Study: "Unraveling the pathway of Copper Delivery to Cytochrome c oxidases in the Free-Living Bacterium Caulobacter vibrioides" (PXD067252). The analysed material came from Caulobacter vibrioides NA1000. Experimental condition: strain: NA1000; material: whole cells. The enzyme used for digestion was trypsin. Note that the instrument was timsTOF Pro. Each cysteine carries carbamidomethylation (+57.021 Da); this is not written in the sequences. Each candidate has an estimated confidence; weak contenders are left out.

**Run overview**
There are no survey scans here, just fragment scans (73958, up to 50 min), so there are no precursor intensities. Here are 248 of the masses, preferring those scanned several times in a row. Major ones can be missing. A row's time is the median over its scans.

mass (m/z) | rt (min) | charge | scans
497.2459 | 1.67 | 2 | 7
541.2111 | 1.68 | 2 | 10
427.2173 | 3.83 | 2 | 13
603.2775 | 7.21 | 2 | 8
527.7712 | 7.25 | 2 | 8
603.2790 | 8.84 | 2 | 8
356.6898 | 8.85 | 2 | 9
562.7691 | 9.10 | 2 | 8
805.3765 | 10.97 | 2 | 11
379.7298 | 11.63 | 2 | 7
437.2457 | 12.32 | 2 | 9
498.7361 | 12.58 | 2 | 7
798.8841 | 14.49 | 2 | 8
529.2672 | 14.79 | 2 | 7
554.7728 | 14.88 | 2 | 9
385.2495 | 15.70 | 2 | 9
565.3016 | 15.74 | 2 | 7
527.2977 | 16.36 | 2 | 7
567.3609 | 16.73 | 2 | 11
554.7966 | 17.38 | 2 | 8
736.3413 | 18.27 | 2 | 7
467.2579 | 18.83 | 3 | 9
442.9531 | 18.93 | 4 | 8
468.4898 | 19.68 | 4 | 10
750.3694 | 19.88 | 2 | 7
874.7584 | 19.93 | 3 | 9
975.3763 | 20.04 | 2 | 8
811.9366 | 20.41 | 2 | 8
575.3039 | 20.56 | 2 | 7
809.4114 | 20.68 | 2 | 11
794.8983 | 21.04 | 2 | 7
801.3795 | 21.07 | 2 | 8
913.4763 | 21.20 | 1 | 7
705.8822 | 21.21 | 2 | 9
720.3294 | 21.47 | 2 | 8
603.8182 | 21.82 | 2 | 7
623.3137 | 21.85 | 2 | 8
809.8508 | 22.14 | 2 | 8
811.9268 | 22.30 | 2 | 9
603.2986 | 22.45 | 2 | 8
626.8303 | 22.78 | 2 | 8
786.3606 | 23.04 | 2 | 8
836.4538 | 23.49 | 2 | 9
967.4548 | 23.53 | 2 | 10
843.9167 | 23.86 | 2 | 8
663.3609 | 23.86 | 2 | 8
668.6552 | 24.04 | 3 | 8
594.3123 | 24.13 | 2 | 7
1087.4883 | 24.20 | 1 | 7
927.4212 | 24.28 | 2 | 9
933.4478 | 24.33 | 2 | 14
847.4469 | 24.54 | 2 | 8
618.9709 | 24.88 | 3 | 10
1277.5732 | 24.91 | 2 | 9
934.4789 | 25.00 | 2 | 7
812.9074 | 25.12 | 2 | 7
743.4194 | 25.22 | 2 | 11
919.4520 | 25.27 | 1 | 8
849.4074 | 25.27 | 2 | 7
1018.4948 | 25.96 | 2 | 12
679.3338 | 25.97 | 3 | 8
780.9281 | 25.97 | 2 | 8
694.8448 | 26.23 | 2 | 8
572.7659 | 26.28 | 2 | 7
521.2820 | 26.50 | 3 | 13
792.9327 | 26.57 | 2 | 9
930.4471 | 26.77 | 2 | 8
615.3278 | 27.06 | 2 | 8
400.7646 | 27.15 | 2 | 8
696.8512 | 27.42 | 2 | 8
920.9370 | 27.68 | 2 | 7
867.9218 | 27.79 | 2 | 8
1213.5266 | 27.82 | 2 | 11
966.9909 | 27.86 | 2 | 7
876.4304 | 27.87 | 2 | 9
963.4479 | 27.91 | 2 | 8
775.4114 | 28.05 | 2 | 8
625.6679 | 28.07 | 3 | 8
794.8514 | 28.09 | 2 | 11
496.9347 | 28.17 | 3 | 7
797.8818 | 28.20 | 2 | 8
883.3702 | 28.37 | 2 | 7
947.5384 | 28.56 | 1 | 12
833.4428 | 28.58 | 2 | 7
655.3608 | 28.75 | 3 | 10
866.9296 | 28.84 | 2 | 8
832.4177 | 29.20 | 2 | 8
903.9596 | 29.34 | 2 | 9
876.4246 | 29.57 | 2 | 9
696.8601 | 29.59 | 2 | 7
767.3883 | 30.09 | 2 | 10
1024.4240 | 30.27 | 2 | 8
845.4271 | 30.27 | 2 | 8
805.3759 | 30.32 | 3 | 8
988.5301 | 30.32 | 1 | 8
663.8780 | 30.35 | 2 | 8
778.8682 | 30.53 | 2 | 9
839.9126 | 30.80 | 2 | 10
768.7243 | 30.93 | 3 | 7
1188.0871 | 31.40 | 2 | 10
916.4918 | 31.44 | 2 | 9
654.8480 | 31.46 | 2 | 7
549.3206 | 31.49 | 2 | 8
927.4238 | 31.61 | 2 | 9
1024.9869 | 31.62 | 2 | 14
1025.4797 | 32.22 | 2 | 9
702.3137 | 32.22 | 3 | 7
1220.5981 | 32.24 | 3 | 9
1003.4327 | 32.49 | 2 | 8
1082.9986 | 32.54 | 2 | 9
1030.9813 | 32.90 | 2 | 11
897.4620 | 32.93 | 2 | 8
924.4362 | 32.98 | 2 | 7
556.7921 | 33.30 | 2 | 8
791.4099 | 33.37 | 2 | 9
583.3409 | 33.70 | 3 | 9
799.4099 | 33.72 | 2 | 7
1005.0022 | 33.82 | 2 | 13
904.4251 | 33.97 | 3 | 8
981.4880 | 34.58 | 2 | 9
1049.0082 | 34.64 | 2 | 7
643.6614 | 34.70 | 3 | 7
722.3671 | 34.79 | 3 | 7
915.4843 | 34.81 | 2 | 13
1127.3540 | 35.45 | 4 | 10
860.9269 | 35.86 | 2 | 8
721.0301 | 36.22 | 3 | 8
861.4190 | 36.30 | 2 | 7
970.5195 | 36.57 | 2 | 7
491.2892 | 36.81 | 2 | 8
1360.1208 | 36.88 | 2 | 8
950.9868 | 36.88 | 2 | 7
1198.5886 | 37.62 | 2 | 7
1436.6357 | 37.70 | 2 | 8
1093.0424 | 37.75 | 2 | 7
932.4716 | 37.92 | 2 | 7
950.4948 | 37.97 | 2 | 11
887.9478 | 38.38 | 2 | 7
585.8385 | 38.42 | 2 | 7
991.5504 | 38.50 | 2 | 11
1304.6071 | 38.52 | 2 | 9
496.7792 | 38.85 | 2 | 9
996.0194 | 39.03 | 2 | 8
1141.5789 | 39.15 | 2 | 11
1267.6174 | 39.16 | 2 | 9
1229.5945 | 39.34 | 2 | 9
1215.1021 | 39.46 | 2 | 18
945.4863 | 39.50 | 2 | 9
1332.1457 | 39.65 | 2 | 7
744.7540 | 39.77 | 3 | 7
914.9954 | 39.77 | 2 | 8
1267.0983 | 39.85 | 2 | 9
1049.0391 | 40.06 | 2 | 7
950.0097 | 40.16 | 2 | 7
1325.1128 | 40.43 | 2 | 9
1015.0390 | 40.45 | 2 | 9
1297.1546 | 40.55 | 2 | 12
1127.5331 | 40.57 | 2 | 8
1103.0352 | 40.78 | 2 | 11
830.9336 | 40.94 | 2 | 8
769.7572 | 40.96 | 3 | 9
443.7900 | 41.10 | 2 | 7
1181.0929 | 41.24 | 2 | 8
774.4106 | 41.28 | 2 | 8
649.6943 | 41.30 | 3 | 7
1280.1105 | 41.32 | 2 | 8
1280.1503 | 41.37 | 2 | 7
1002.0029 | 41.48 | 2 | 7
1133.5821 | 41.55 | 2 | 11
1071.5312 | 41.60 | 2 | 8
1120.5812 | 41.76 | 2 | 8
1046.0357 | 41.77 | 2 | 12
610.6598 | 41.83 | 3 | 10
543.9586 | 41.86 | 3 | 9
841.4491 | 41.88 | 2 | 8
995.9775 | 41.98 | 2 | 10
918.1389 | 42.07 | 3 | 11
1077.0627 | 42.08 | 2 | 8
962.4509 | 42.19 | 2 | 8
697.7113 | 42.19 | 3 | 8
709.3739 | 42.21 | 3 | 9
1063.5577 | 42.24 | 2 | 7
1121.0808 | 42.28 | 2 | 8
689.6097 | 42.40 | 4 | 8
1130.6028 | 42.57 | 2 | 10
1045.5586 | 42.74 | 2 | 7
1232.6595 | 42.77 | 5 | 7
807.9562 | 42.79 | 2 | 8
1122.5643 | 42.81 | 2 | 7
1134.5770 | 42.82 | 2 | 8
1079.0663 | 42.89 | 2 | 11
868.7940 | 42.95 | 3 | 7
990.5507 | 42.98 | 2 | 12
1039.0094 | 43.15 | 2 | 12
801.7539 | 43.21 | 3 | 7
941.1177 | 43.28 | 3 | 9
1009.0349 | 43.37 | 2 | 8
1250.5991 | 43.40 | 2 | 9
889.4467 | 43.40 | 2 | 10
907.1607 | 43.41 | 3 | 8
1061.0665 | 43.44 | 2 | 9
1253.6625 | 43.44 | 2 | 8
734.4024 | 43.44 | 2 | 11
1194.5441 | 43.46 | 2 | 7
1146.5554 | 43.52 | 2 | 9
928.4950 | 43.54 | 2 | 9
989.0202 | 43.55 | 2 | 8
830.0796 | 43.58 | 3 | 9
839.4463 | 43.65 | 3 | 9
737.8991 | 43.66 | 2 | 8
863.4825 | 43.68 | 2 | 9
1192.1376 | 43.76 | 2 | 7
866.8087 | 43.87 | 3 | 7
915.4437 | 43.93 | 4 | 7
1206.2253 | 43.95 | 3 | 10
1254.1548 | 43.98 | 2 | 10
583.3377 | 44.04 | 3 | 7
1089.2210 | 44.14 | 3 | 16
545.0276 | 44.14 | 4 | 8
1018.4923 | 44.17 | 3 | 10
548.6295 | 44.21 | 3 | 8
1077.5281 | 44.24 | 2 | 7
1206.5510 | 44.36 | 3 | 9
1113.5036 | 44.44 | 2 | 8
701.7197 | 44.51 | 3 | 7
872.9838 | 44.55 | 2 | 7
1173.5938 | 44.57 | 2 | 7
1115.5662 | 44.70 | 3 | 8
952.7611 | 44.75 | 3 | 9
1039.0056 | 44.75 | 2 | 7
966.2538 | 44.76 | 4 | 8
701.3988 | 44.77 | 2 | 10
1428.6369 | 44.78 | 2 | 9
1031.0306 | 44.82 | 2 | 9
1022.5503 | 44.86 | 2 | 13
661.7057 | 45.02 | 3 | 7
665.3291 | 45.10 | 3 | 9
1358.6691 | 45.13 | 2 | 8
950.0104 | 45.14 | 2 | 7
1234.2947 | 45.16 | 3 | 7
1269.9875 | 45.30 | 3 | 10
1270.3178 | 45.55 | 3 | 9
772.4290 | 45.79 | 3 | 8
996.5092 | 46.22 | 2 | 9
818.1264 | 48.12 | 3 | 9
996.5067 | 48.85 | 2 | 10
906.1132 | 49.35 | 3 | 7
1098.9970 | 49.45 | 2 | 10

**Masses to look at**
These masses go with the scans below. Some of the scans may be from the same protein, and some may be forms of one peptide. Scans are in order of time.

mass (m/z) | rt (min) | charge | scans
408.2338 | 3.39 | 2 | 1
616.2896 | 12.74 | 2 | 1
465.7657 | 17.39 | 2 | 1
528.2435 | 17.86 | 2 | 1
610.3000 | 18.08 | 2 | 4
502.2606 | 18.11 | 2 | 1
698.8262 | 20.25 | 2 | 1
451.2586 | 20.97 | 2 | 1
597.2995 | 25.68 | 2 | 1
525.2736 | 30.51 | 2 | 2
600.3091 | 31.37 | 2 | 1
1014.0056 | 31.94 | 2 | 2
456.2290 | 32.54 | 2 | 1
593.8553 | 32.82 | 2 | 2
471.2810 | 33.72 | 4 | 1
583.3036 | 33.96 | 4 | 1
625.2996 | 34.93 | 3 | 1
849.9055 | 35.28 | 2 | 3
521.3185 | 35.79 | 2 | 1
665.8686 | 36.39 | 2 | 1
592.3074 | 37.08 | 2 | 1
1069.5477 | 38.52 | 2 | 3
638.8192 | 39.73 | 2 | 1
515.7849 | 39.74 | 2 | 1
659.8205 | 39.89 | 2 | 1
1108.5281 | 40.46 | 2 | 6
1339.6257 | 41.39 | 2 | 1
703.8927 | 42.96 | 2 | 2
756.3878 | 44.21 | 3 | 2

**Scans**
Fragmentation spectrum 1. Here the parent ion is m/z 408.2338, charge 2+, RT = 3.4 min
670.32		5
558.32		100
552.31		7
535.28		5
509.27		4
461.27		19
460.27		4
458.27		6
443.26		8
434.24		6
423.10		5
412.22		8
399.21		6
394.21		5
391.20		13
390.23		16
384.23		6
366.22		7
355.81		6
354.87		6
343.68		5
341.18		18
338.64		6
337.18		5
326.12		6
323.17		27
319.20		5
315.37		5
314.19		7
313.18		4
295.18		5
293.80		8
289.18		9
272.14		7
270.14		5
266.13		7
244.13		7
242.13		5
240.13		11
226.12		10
Peak identities: nothing assigned
Sequences that fit: unassigned

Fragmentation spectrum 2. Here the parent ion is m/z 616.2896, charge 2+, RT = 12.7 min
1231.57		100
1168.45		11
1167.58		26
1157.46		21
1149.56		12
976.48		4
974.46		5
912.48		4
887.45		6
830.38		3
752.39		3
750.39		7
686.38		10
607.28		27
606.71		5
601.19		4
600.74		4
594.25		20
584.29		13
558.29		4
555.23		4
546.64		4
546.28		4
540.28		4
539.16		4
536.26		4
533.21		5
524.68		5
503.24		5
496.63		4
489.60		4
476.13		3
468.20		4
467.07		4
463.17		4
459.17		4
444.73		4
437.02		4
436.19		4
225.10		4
Peak identities:
ion	m/z
y6	750.39
y7 +H	887.45
y8 +S	974.46
y6-CH4SO	686.38
p-CH4SO 2+	584.29
p-H2O 2+	607.28
p	1231.57
Sequences that fit:
1. EQSHVM(+15.99)ETVR (confidence 90%)

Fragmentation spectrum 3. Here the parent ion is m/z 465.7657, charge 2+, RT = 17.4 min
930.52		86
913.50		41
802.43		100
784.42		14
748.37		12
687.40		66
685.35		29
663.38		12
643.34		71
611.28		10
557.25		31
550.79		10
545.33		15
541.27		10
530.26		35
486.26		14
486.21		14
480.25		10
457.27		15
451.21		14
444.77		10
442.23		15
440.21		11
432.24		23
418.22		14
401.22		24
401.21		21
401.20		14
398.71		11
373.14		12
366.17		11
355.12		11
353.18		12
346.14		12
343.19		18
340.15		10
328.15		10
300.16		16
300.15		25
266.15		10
Peak identities:
ion	m/z
y4	432.24
y5 +L	545.33
y7 +AA	687.40
y8 +D	802.43
b7	685.35
b8 +V	784.42
p	930.52
int ALD	300.16
Sequences that fit:
1. KDAALDAVK (confidence 99%)

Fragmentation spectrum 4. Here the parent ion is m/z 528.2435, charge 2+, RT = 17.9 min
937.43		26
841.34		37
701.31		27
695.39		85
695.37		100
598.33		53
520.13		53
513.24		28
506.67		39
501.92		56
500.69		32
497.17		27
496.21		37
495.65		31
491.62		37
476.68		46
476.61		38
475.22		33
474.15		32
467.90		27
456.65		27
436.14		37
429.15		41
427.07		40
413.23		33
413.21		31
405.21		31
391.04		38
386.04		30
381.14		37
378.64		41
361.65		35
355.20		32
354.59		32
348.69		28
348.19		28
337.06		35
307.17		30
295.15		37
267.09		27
Peak identities:
ion	m/z
y6	598.33
y7 +P	695.37
y7 2+	348.19
y8 2+ +N	405.21
Sequences that fit:
1. MDNPADAPPK (confidence 90%)

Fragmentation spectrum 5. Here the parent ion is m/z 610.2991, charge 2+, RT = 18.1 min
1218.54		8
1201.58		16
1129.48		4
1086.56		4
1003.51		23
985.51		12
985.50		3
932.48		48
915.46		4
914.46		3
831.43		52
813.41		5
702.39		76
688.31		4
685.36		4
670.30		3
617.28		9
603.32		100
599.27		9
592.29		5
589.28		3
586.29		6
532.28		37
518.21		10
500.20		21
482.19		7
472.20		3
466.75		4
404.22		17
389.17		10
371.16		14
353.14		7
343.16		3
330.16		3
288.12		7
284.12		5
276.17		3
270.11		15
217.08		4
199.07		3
Peak identities:
ion	m/z
y2 +TR	276.17
y3 +Q	404.22
y4 +Q	532.28
y5 +A	603.32
y6 +V	702.39
y7 +E	831.43
y8 +T	932.48
y8 2+	466.75
y9 +A	1003.51
b2 +DT	217.08
b3 +A	288.12
b4 +T	389.17
b5 +E	518.21
b6 +V	617.28
b7 +A	688.31
y5-NH3	586.29
y6-NH3	685.36
y8-H2O	914.46
y8-NH3	915.46
y9-H2O	985.51
y10-H2O	1086.56
b2-H2O	199.07
b3-H2O	270.11
b4-H2O	371.16
b5-H2O	500.20
b6-H2O	599.27
b7-H2O	670.30
a6	589.28
int TEV	330.16
Sequences that fit:
1. DTATEVAQQTR (confidence 99%)

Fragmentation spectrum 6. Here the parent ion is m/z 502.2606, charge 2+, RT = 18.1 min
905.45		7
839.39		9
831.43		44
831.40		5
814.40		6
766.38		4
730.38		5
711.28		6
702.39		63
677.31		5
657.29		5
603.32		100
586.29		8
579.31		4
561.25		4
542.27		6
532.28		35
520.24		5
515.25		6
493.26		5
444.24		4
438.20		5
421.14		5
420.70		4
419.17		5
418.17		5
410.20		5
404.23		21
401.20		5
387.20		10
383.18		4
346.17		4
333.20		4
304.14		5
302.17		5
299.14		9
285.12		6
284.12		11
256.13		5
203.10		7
Compared with scan 5, this peptide measures about 216.08 Da lighter. Shared peaks include that scan's y3, y4, y5, y6 and y7. Shifted by that mass: that scan's b6 to 401.20 (b4 here).
Peak identities:
ion	m/z
y3 +QTR	404.23
y4 +Q	532.28
y5 +A	603.32
y5 2+	302.17
y6 +V	702.39
y7 +E	831.43
b4	401.20
y3-NH3	387.20
y4-NH3	515.25
y5-NH3	586.29
y7-NH3	814.40
b3-H2O	284.12
p-H2O 2+	493.26
Sequences that fit:
1. ATEVAQQTR (confidence 99%)

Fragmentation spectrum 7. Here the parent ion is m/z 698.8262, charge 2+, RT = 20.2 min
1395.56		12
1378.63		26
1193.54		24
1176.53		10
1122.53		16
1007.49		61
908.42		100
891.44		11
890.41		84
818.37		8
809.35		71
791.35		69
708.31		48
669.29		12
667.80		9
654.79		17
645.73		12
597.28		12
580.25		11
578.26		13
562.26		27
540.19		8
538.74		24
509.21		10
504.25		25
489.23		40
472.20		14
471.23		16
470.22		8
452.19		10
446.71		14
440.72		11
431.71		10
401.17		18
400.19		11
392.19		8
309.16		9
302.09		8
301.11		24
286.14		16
Peak identities: nothing assigned
Sequences that fit: no peptide assigned

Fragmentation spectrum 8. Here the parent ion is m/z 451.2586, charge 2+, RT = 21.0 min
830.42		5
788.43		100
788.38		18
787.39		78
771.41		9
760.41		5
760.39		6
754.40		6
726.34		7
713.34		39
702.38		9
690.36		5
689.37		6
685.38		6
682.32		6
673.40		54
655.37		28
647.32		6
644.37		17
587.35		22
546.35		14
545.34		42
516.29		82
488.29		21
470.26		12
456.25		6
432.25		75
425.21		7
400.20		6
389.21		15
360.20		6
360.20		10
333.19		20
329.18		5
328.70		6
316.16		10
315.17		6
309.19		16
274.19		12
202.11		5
Peak identities:
ion	m/z
y3 +ASR	333.19
y4 +V	432.25
y5 +I	545.34
y6 +Q	673.40
y7 +D	788.43
b4	470.26
y3-H2O	315.17
y3-NH3	316.16
y7-NH3	771.41
a3	329.18
Sequences that fit:
1. IDQIVASR (confidence 99%)

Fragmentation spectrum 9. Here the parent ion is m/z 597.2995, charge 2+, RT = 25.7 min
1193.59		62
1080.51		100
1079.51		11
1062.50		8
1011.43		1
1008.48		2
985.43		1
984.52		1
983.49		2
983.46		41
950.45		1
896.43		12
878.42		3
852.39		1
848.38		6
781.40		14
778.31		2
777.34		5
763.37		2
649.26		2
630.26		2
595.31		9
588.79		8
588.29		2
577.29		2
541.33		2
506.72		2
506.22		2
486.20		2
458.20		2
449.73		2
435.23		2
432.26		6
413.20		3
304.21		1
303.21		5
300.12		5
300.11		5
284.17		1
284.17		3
Peak identities:
ion	m/z
y2 +KR	303.21
y3 +E	432.26
y4 +Y	595.31
y5 +W	781.40
y6 +D	896.43
y7 +S	983.46
y8 +P	1080.51
b4	413.20
y6-H2O	878.42
y8-H2O	1062.50
p-H2O 2+	588.29
p-NH3 2+	588.79
p	1193.59
int PSD	300.12
int PSDW	486.20
int PSDWY	649.26
Sequences that fit:
1. LPSDWYEKR (confidence 99%)
Likely also present: ALYAFCDAHK, charge 2, m/z 598.28; its peaks: y5 630.26, y6 777.34, y7 848.38, y8 1011.43

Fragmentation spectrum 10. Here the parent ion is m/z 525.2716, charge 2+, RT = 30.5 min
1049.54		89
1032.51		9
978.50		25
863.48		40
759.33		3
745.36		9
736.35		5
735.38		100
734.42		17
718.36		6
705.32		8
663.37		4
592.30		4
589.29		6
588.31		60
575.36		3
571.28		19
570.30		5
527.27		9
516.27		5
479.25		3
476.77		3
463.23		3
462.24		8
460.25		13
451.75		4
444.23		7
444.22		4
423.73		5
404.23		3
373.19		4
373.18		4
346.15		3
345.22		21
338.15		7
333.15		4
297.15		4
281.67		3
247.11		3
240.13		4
Peak identities:
ion	m/z
y3 +LGR	345.22
y4 +D	460.25
y5 +Q	588.31
y6 +F	735.38
y7 +K	863.48
y8 +D	978.50
b4	462.24
b6 +QD	705.32
y5-H2O	570.30
y5-NH3	571.28
y6-NH3	718.36
y7-NH3 2+	423.73
b4-H2O	444.22
p-H2O 2+	516.27
p	1049.54
int KFQ	404.23
Sequences that fit:
1. ADKFQDLGR (confidence 99%)

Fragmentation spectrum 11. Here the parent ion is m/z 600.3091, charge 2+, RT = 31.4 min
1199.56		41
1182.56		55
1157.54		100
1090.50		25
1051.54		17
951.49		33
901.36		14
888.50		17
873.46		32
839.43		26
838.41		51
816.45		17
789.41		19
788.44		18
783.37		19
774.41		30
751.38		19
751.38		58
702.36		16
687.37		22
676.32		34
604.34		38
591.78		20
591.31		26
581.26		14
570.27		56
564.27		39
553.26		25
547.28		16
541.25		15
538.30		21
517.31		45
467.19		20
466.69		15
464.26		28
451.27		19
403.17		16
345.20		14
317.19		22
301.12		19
Peak identities:
ion	m/z
y5	517.31
y6 +S	604.34
y7 +M(+15.99)	751.38
y8 +S	838.41
y9 +L	951.49
y8-CH4SO	774.41
p-H2O 2+	591.31
Sequences that fit:
1. FTLSM(+15.99)SGATLR (confidence 99%)

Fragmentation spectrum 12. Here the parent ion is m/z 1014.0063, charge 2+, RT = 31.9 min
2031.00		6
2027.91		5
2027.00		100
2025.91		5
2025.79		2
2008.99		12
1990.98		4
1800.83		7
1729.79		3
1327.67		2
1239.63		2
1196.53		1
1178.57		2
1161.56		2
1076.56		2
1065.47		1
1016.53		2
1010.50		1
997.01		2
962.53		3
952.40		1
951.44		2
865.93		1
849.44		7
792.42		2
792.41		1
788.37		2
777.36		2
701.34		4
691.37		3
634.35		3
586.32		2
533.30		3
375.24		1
Peak identities:
ion	m/z
y3 +TVR	375.24
y5 +GT	533.30
y6 +T	634.35
y7 +G	691.37
y8 +T	792.42
y9 +G	849.44
y10 +L	962.53
y11 +N	1076.56
y12 +Y	1239.63
y18	1729.79
y19 +A	1800.83
b7	586.32
b8 +D	701.34
b9 +S	788.37
b10 +Y	951.44
b11 +N	1065.47
b12 +L	1178.57
b12-NH3	1161.56
p	2027.00
Sequences that fit:
1. LLAGGSSDSYNLGTGTGTTVR (confidence 99%)

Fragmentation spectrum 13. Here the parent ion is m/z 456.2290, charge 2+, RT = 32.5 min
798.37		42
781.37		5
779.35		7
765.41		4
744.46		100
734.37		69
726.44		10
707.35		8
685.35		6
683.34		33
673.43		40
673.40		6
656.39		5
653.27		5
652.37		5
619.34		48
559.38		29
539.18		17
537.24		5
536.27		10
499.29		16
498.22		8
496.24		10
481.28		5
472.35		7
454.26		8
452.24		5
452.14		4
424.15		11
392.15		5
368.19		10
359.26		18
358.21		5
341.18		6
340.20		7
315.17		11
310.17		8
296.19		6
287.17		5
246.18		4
Peak identities:
ion	m/z
y4	536.27
y5 +F	683.34
y6 +D	798.37
y6-CH4SO	734.37
Sequences that fit:
1. IDFEM(+15.99)LK (confidence 90%)

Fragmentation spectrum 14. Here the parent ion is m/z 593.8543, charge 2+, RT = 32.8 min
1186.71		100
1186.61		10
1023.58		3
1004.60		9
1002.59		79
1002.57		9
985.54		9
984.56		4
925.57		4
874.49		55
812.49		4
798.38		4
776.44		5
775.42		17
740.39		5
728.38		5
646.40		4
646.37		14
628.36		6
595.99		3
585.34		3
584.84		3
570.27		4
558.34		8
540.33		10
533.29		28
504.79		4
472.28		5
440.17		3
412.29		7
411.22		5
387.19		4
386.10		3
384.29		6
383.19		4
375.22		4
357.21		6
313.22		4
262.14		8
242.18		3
Peak identities:
ion	m/z
y2 +DK	262.14
y3 +L	375.22
y5 +SA	533.29
y6 +L	646.37
y7 +E	775.42
y8 +V	874.49
y9 +K	1002.59
y10 2+ +L	558.34
b3 +ALK	313.22
b4 +V	412.29
b8	812.49
b9 +L	925.57
y3-H2O	357.21
y6-H2O	628.36
y9-H2O	984.56
y9-NH3	985.54
b10-NH3	1023.58
p-H2O 2+	584.84
p-NH3 2+	585.34
p	1186.71
int LK	242.18
int SALD	387.19
Sequences that fit:
1. ALKVELSALDK (confidence 99%)

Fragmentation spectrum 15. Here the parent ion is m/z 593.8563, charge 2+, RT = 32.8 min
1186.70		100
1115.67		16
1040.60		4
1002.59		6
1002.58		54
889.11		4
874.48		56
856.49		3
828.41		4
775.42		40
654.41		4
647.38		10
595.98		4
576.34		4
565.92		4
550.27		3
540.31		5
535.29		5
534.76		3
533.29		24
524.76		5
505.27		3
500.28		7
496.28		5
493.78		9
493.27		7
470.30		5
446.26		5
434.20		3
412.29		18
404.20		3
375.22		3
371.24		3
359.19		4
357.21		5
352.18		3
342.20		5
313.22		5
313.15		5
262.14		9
The same precursor as scan 14 and at about the same time. Recurring here: scan 14's b3, b4, y2, y3, y5, y7, y8 and y9.
Peak identities:
ion	m/z
y2 +DK	262.14
y3 +L	375.22
y4 +A	446.26
y5 +S	533.29
y7 +EL	775.42
y8 +V	874.48
y9 +K	1002.58
y10 +L	1115.67
b3 +ALK	313.22
b4 +V	412.29
b6 +EL	654.41
b10	1040.60
y3-H2O	357.21
y8-H2O	856.49
y9-NH3 2+	493.27
p	1186.70
int VEL	342.20
int LKVE	470.30
Sequences that fit:
1. ALKVELSALDK (confidence 99%)

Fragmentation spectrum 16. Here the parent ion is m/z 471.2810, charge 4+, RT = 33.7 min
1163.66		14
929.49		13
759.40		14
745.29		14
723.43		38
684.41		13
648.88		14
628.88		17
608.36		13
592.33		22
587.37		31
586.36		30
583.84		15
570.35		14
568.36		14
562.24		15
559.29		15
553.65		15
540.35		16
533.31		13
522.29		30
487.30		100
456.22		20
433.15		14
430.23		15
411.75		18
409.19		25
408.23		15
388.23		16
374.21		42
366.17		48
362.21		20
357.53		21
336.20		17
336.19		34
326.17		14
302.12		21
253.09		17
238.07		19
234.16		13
Peak identities:
ion	m/z
y4	374.21
y5 +L	487.30
y6 +V	586.36
y7 +H	723.43
y7 2+	362.21
y8 2+ +V	411.75
y10 2+ +DK	533.31
y11 3+ +P	388.23
b11 2+	648.88
b9-NH3 2+	522.29
int LDH	366.17
Sequences that fit:
1. LLDHIKPDKVHVLAAGR (confidence 90%)

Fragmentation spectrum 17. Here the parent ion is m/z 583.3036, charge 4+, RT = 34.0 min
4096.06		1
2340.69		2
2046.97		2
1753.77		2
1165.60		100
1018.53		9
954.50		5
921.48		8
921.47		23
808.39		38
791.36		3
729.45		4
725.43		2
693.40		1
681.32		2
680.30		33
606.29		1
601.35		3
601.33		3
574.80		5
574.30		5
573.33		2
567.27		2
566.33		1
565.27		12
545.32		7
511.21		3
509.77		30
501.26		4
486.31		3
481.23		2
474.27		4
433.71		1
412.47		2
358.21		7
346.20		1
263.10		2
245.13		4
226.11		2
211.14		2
Peak identities: nothing assigned
Sequences that fit: no peptide assigned

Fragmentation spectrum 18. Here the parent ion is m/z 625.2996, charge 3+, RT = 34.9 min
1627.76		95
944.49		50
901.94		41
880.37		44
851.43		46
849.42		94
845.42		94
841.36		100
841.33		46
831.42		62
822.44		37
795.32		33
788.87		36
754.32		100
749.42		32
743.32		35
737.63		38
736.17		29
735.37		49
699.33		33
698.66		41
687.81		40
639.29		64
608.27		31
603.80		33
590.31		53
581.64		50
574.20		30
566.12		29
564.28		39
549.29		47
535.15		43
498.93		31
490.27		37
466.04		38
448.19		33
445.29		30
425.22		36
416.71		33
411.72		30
Peak identities:
ion	m/z
y5	639.29
y6 +D	754.32
y7 +S	841.36
b8	735.37
b9 +N	849.42
b9 2+	425.22
b9-H2O	831.42
b10-H2O	944.49
Sequences that fit:
1. EGLVHAGANLASDGEMFR (confidence 90%)

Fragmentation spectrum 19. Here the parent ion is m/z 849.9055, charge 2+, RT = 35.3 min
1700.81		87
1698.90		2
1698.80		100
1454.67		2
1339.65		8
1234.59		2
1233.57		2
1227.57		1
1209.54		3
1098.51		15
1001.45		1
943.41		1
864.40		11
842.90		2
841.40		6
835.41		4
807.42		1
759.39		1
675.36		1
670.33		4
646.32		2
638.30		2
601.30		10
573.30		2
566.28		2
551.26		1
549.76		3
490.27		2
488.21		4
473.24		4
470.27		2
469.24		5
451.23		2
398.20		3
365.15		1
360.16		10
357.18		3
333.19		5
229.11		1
Peak identities:
ion	m/z
y5	638.30
y7 +PE	864.40
y8 +H	1001.45
y9 +P	1098.51
y9 2+	549.76
y11 +LQ	1339.65
y11 2+	670.33
y12 +D	1454.67
b3 +MLD	360.16
b4 +L	473.24
b5 +Q	601.30
b7 +PH	835.41
y10-NH3	1209.54
b10-NH3 2+	551.26
a5	573.30
p-NH3 2+	841.40
p	1698.80
int DLQ	357.18
Sequences that fit:
1. MLDLQPHPEGGWYR (confidence 99%)

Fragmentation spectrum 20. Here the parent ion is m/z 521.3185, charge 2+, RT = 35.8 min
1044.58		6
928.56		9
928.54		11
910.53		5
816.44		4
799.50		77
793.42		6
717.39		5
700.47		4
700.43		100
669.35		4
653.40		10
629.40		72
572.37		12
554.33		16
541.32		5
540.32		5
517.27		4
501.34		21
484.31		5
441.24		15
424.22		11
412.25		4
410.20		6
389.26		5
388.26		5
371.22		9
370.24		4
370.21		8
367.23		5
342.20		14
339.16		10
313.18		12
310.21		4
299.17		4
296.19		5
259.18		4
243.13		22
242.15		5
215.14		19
Peak identities:
ion	m/z
y3 +QLK	388.26
y4 +L	501.34
y5 +A	572.37
y6 +G	629.40
y7 +A	700.43
y8 +V	799.50
y9 +E	928.54
b2 +LE	243.13
b3 +V	342.20
y3-H2O	370.24
y3-NH3	371.22
y4-NH3	484.31
y9-H2O	910.53
a2	215.14
int LQ	242.15
int VAGA	299.17
int ALQ	313.18
int GALQ	370.21
Sequences that fit:
1. LEVAGALQLK (confidence 99%)

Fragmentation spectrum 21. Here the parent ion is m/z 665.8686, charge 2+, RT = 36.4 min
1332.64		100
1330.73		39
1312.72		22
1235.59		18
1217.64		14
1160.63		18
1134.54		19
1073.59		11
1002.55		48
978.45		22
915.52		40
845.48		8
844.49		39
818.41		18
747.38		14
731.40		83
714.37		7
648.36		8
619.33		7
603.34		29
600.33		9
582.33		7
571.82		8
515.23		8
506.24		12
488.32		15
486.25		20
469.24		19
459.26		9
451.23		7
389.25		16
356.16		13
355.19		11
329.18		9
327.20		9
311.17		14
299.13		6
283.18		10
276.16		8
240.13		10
Peak identities:
ion	m/z
y2 +TR	276.16
y3 +L	389.25
y4 +V	488.32
y5 +D	603.34
y6 +Q	731.40
y7 +I	844.49
y8 +A	915.52
y9 +S	1002.55
y10 +A	1073.59
y11 +S	1160.63
y12 +G	1217.64
b4	329.18
b7 +SAI	600.33
y6-NH3	714.37
y11-H2O 2+	571.82
b3-H2O	240.13
b4-H2O	311.17
b6-H2O	469.24
b7-H2O	582.33
p	1330.73
Sequences that fit:
1. IGSASAIQDVLTR (confidence 99%)

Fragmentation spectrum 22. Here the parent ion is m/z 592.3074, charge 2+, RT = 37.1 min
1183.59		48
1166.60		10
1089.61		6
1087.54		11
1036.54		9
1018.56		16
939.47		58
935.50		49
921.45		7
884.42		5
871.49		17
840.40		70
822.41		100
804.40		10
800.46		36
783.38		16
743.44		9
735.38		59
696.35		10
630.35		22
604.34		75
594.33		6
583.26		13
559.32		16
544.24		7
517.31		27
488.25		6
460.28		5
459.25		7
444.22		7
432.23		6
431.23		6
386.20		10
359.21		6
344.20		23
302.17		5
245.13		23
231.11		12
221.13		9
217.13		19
Against scan 11, the neutral mass is about 16.00 Da lighter. The peaks in common include scan 11's y5 and y6. Moved by the same mass: that scan's y7 to 735.38, y8 to 822.41, y9 to 935.50.
Peak identities:
ion	m/z
y4	460.28
y5 +G	517.31
y6 +S	604.34
y7 +M	735.38
y8 +S	822.41
y9 +L	935.50
y10 +T	1036.54
y8-H2O	804.40
y9-H2O 2+	459.25
b2-H2O	231.11
b3-H2O	344.20
b4-H2O	431.23
a2	221.13
int TLS	302.17
Sequences that fit:
1. FTLSMSGATLR (confidence 99%)

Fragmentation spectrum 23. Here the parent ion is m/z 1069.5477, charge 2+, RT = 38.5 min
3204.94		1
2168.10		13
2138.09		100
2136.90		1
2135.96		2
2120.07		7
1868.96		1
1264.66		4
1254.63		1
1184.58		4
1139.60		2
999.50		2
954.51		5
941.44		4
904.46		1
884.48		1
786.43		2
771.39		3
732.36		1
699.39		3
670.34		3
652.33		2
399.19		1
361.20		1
Peak identities:
ion	m/z
y2 +WR	361.20
y5 +PQL	699.39
y6 +S	786.43
y8 +PA	954.51
y10 +GQ	1139.60
y11 +D	1254.63
y17	1868.96
b4	399.19
b7 +GTI	670.34
b8 +T	771.39
b9 +L	884.48
b10 +D	999.50
b12 +GQ	1184.58
b7-H2O	652.33
p	2138.09
Sequences that fit:
1. APTEGTITLDGQPASPQLWR (confidence 99%)

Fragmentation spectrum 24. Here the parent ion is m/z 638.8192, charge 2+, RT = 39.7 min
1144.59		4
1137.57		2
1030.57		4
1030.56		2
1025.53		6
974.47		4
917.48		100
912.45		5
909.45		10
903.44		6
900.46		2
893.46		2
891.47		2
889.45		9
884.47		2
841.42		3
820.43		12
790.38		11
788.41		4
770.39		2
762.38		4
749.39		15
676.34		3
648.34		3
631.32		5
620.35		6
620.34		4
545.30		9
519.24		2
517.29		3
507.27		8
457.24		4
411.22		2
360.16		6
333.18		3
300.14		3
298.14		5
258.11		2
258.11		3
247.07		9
Peak identities:
ion	m/z
y4	507.27
y5 +L	620.35
y6 +E	749.39
y7 +A	820.43
y8 +P	917.48
y9 +I	1030.57
b2 +MD	247.07
b3 +I	360.16
y8-NH3	900.46
int PAE	298.14
int IPAE	411.22
Sequences that fit:
1. MDIPAELNFAR (confidence 99%)

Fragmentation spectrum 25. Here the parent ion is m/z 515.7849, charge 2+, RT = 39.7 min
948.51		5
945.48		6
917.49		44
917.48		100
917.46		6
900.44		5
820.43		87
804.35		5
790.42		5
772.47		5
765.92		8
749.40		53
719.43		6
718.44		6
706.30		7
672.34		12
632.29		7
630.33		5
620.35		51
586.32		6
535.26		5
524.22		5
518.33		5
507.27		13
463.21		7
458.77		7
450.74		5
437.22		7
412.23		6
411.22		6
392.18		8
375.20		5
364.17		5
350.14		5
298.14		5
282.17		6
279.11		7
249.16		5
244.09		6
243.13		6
Relative to scan 24, this peptide measures about 246.07 Da lighter. The peaks in common include scan 24's y4, y5, y6, y7 and y8.
Peak identities:
ion	m/z
y4	507.27
y5 +L	620.35
y6 +E	749.40
y6 2+	375.20
y7 +A	820.43
y8 +P	917.48
b4	411.22
int EL	243.13
int PAE	298.14
int PAELNF	672.34
Sequences that fit:
1. IPAELNFAR (confidence 99%)

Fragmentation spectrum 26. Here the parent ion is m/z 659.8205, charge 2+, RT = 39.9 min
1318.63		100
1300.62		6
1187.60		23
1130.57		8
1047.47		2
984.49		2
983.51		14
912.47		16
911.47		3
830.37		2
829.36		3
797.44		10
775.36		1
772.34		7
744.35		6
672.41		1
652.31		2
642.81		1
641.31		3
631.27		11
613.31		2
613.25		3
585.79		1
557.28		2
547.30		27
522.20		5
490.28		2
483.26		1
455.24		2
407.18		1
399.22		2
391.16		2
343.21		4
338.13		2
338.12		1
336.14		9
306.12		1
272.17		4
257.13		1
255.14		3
Peak identities:
ion	m/z
y2 +PR	272.17
y3 +A	343.21
y4 +F	490.28
y5 +G	547.30
y7 +HL	797.44
y7 2+	399.22
y8 +D	912.47
y9 +A	983.51
y10 +F	1130.57
y11 +G	1187.60
b3 +MGF	336.14
b4 +A	407.18
b5 +D	522.20
b7 +HL	772.34
b8 +G	829.36
b10 +FA	1047.47
y2-NH3	255.14
y9-H2O 2+	483.26
y10-NH3 2+	557.28
y11-NH3 2+	585.79
a7	744.35
p	1318.63
int GFAD	391.16
Sequences that fit:
1. MGFADHLGFAPR (confidence 99%)

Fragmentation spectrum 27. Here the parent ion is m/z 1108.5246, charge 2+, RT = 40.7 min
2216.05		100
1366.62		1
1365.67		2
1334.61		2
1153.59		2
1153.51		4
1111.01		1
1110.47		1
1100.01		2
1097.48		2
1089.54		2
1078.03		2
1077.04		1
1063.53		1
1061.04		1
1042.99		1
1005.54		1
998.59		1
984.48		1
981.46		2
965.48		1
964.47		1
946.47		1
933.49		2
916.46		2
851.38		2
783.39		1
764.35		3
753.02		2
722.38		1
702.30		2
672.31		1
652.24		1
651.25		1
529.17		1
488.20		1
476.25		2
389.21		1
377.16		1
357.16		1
Peak identities:
ion	m/z
y4	389.21
y5 +S	476.25
y10	981.46
y12 +GD	1153.51
y14 +LV	1365.67
y16 2+ +LS	783.39
y20 2+	1042.99
b4	488.20
b5 +Y	651.25
b6 +L	764.35
b7 +S	851.38
b8 +L	964.47
b9 +V	1063.53
b8-H2O	946.47
p-NH3 2+	1100.01
p	2216.05
Sequences that fit:
1. MPMQYLSLVGDM(+15.99)GSTLSGGQK (confidence 99%)

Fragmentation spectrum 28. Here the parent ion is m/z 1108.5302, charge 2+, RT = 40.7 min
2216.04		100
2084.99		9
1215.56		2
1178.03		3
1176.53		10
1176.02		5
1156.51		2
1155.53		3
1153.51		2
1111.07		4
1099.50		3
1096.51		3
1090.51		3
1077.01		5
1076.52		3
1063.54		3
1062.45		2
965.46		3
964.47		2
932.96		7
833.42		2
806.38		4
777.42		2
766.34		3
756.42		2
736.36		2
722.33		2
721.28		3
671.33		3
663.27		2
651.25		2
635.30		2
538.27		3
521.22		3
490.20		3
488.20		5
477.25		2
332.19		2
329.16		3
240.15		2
The same precursor as scan 27 and at about the same time. The peaks in common include scan 27's b4, b5, b8, b9 and y12.
Peak identities:
ion	m/z
y3 +GQK	332.19
y8	777.42
y11 +DM(+15.99)G	1096.51
y12 +G	1153.51
y20	2084.99
b4	488.20
b5 +Y	651.25
b8 +LSL	964.47
b9 +V	1063.54
p-H2O 2+	1099.50
p	2216.04
Sequences that fit:
1. MPMQYLSLVGDM(+15.99)GSTLSGGQK (confidence 90%)

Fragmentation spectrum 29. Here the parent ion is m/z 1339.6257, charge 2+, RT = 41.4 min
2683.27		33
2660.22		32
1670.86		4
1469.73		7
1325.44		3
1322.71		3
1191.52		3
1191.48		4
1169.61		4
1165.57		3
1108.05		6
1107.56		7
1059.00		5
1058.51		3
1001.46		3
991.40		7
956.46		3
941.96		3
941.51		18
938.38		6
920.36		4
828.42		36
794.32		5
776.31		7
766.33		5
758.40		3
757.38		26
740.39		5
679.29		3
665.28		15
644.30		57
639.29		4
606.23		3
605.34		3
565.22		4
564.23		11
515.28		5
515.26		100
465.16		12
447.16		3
Peak identities:
ion	m/z
y4	515.26
y5 +E	644.30
y6 +L	757.38
y7 +A	828.42
y8 +L	941.51
y10 +DL	1169.61
y13 +NGE	1469.73
y21 2+	1107.56
b4	465.16
b5 +V	564.23
b6 +T	665.28
b7 +E	794.32
b9 +GS	938.38
b7-H2O	776.31
b9-H2O	920.36
b10-H2O	991.40
b12-H2O	1191.52
a7	766.33
Sequences that fit:
1. DGYEVTEGSASLNGEDLLALEPNER (confidence 99%)

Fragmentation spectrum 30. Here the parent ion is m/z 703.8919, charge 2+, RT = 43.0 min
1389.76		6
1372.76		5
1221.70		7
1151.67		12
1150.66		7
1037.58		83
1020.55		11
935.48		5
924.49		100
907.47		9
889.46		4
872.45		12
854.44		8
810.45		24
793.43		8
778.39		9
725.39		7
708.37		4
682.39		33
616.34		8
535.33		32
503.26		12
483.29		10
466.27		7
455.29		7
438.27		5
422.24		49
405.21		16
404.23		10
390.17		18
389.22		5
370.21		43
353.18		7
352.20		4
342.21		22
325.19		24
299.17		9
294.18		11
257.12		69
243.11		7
Peak identities:
ion	m/z
y2 +FK	294.18
y3 +Q	422.24
y4 +I	535.33
y5 +F	682.39
y6 +Q	810.45
y7 +N	924.49
y8 +I	1037.58
y9 +L	1150.66
y10 +A	1221.70
b3 +ANA	257.12
b4 +L	370.21
b5 +I	483.29
b7 +NQ	725.39
b8 +F	872.45
y3-H2O	404.23
y3-NH3	405.21
y6-NH3	793.43
y7-NH3	907.47
y8-NH3	1020.55
b4-H2O	352.20
b4-NH3	353.18
b5-NH3	466.27
b7-NH3	708.37
a4	342.21
a5	455.29
int NQ	243.11
int NAL	299.17
int QFI	389.22
int NQF	390.17
int INQF	503.26
Sequences that fit:
1. ANALINQFIQFK (confidence 99%)

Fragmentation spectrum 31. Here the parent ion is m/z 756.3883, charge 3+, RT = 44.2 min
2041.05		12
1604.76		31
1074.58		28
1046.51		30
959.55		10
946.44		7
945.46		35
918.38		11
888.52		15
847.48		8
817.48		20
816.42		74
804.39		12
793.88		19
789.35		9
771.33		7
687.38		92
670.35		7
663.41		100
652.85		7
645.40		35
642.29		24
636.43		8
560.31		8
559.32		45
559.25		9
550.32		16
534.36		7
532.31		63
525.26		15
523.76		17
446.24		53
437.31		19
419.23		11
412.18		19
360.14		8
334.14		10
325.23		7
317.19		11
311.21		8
Peak identities:
ion	m/z
y3 +AAR	317.19
y4 +E	446.24
y5 +I	559.32
y6 +Q	687.38
y7 +E	816.42
y8 +E	945.46
y9 +T	1046.51
y9 2+	523.76
y15	1604.76
y19	2041.05
b5	550.32
b6 +L	663.41
b8 +PG	817.48
b9 +A	888.52
b10 +A	959.55
b11 +D	1074.58
y6-NH3	670.35
y15-H2O 2+	793.88
b4-H2O	419.23
b5-H2O	532.31
b6-H2O	645.40
int ADF	334.14
int TEE	360.14
int PGAAD	412.18
int PPILL	534.36
int PGAADF	559.25
Sequences that fit:
1. EPPILLPGAADFTEEQIEAAR (confidence 99%)

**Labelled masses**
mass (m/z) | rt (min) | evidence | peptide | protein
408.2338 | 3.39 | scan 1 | not assigned | -
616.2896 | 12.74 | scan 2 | EQSHVM(+15.99)ETVR | cdzA
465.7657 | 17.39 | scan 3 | KDAALDAVK | DUF883 domain-containing protein (A0A0H3CDR1)
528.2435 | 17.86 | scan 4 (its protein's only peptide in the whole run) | MDNPADAPPK | TetR-family transcriptional regulator (A0A0H3CBC7) (rests on one peptide)
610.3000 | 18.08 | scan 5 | DTATEVAQQTR | DUF883 domain-containing protein (A0A0H3CDR1)
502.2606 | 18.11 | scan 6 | ATEVAQQTR | DUF883 domain-containing protein (A0A0H3CDR1)
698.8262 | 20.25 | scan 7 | not assigned | -
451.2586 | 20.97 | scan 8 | IDQIVASR | Membrane permease (A0A0H3CB40)
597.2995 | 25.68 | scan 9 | LPSDWYEKR | cdzA
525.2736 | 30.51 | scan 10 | ADKFQDLGR | engB
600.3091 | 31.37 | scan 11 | FTLSM(+15.99)SGATLR | cdzA
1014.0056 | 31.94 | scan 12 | LLAGGSSDSYNLGTGTGTTVR | UDP-glucose 4-epimerase (A0A0H3CAI7)
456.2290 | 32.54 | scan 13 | IDFEM(+15.99)LK | sufC
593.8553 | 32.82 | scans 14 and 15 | ALKVELSALDK | cdzA
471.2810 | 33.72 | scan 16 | LLDHIKPDKVHVLAAGR | sufC
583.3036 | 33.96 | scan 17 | not assigned | -
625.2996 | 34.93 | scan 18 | EGLVHAGANLASDGEMFR | 4-hydroxybenzoate 3-monooxygenase (A0A0H3CAS6)
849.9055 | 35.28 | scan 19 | MLDLQPHPEGGWYR | Cupin superfamily protein (A0A0H3C403)
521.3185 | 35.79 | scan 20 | LEVAGALQLK | cdzA
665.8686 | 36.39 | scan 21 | IGSASAIQDVLTR | cdzA
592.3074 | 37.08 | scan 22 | FTLSMSGATLR | cdzA
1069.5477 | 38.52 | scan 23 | APTEGTITLDGQPASPQLWR | cdzA
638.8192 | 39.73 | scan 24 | MDIPAELNFAR | cdzA
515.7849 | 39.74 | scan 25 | IPAELNFAR | cdzA
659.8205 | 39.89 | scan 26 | MGFADHLGFAPR | cdzA
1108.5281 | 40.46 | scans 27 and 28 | MPMQYLSLVGDM(+15.99)GSTLSGGQK | cdzA
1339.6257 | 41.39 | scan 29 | DGYEVTEGSASLNGEDLLALEPNER | sufC
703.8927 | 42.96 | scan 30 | ANALINQFIQFK | cdzA
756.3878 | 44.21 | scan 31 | EPPILLPGAADFTEEQIEAAR | engB

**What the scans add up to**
- Scans 2, 9, 11, 14, 15, 20, 21, 22, 23, 24, 25, 26, 27, 28 and 30: 12 peptides of Type I secretion protein CdzA, transmembrane ATPase/peptidase (cdzA, A0A0H3C646). These scans cover residues 14-24, 64-74, 77-99, 267-275, 284-296, 358-367, 454-465, 492-501, 550-569 and 621-641 of its 726 residues.
- Scans 3, 5 and 6: 3 peptides of DUF883 domain-containing protein (CCNA_03579, A0A0H3CDR1). These scans cover residues 27-35 and 39-49 of its 102 residues.
- Scans 10 and 31: 2 peptides of Probable GTP-binding protein EngB (engB, B8H1E7). These scans cover residues 10-30 and 120-128 of its 229 residues.
- Scans 13, 16 and 29: 3 peptides of ATP-dependent transporter SufC (sufC, A0A0H3C8K7). These scans cover residues 51-75, 133-139 and 207-223 of its 249 residues.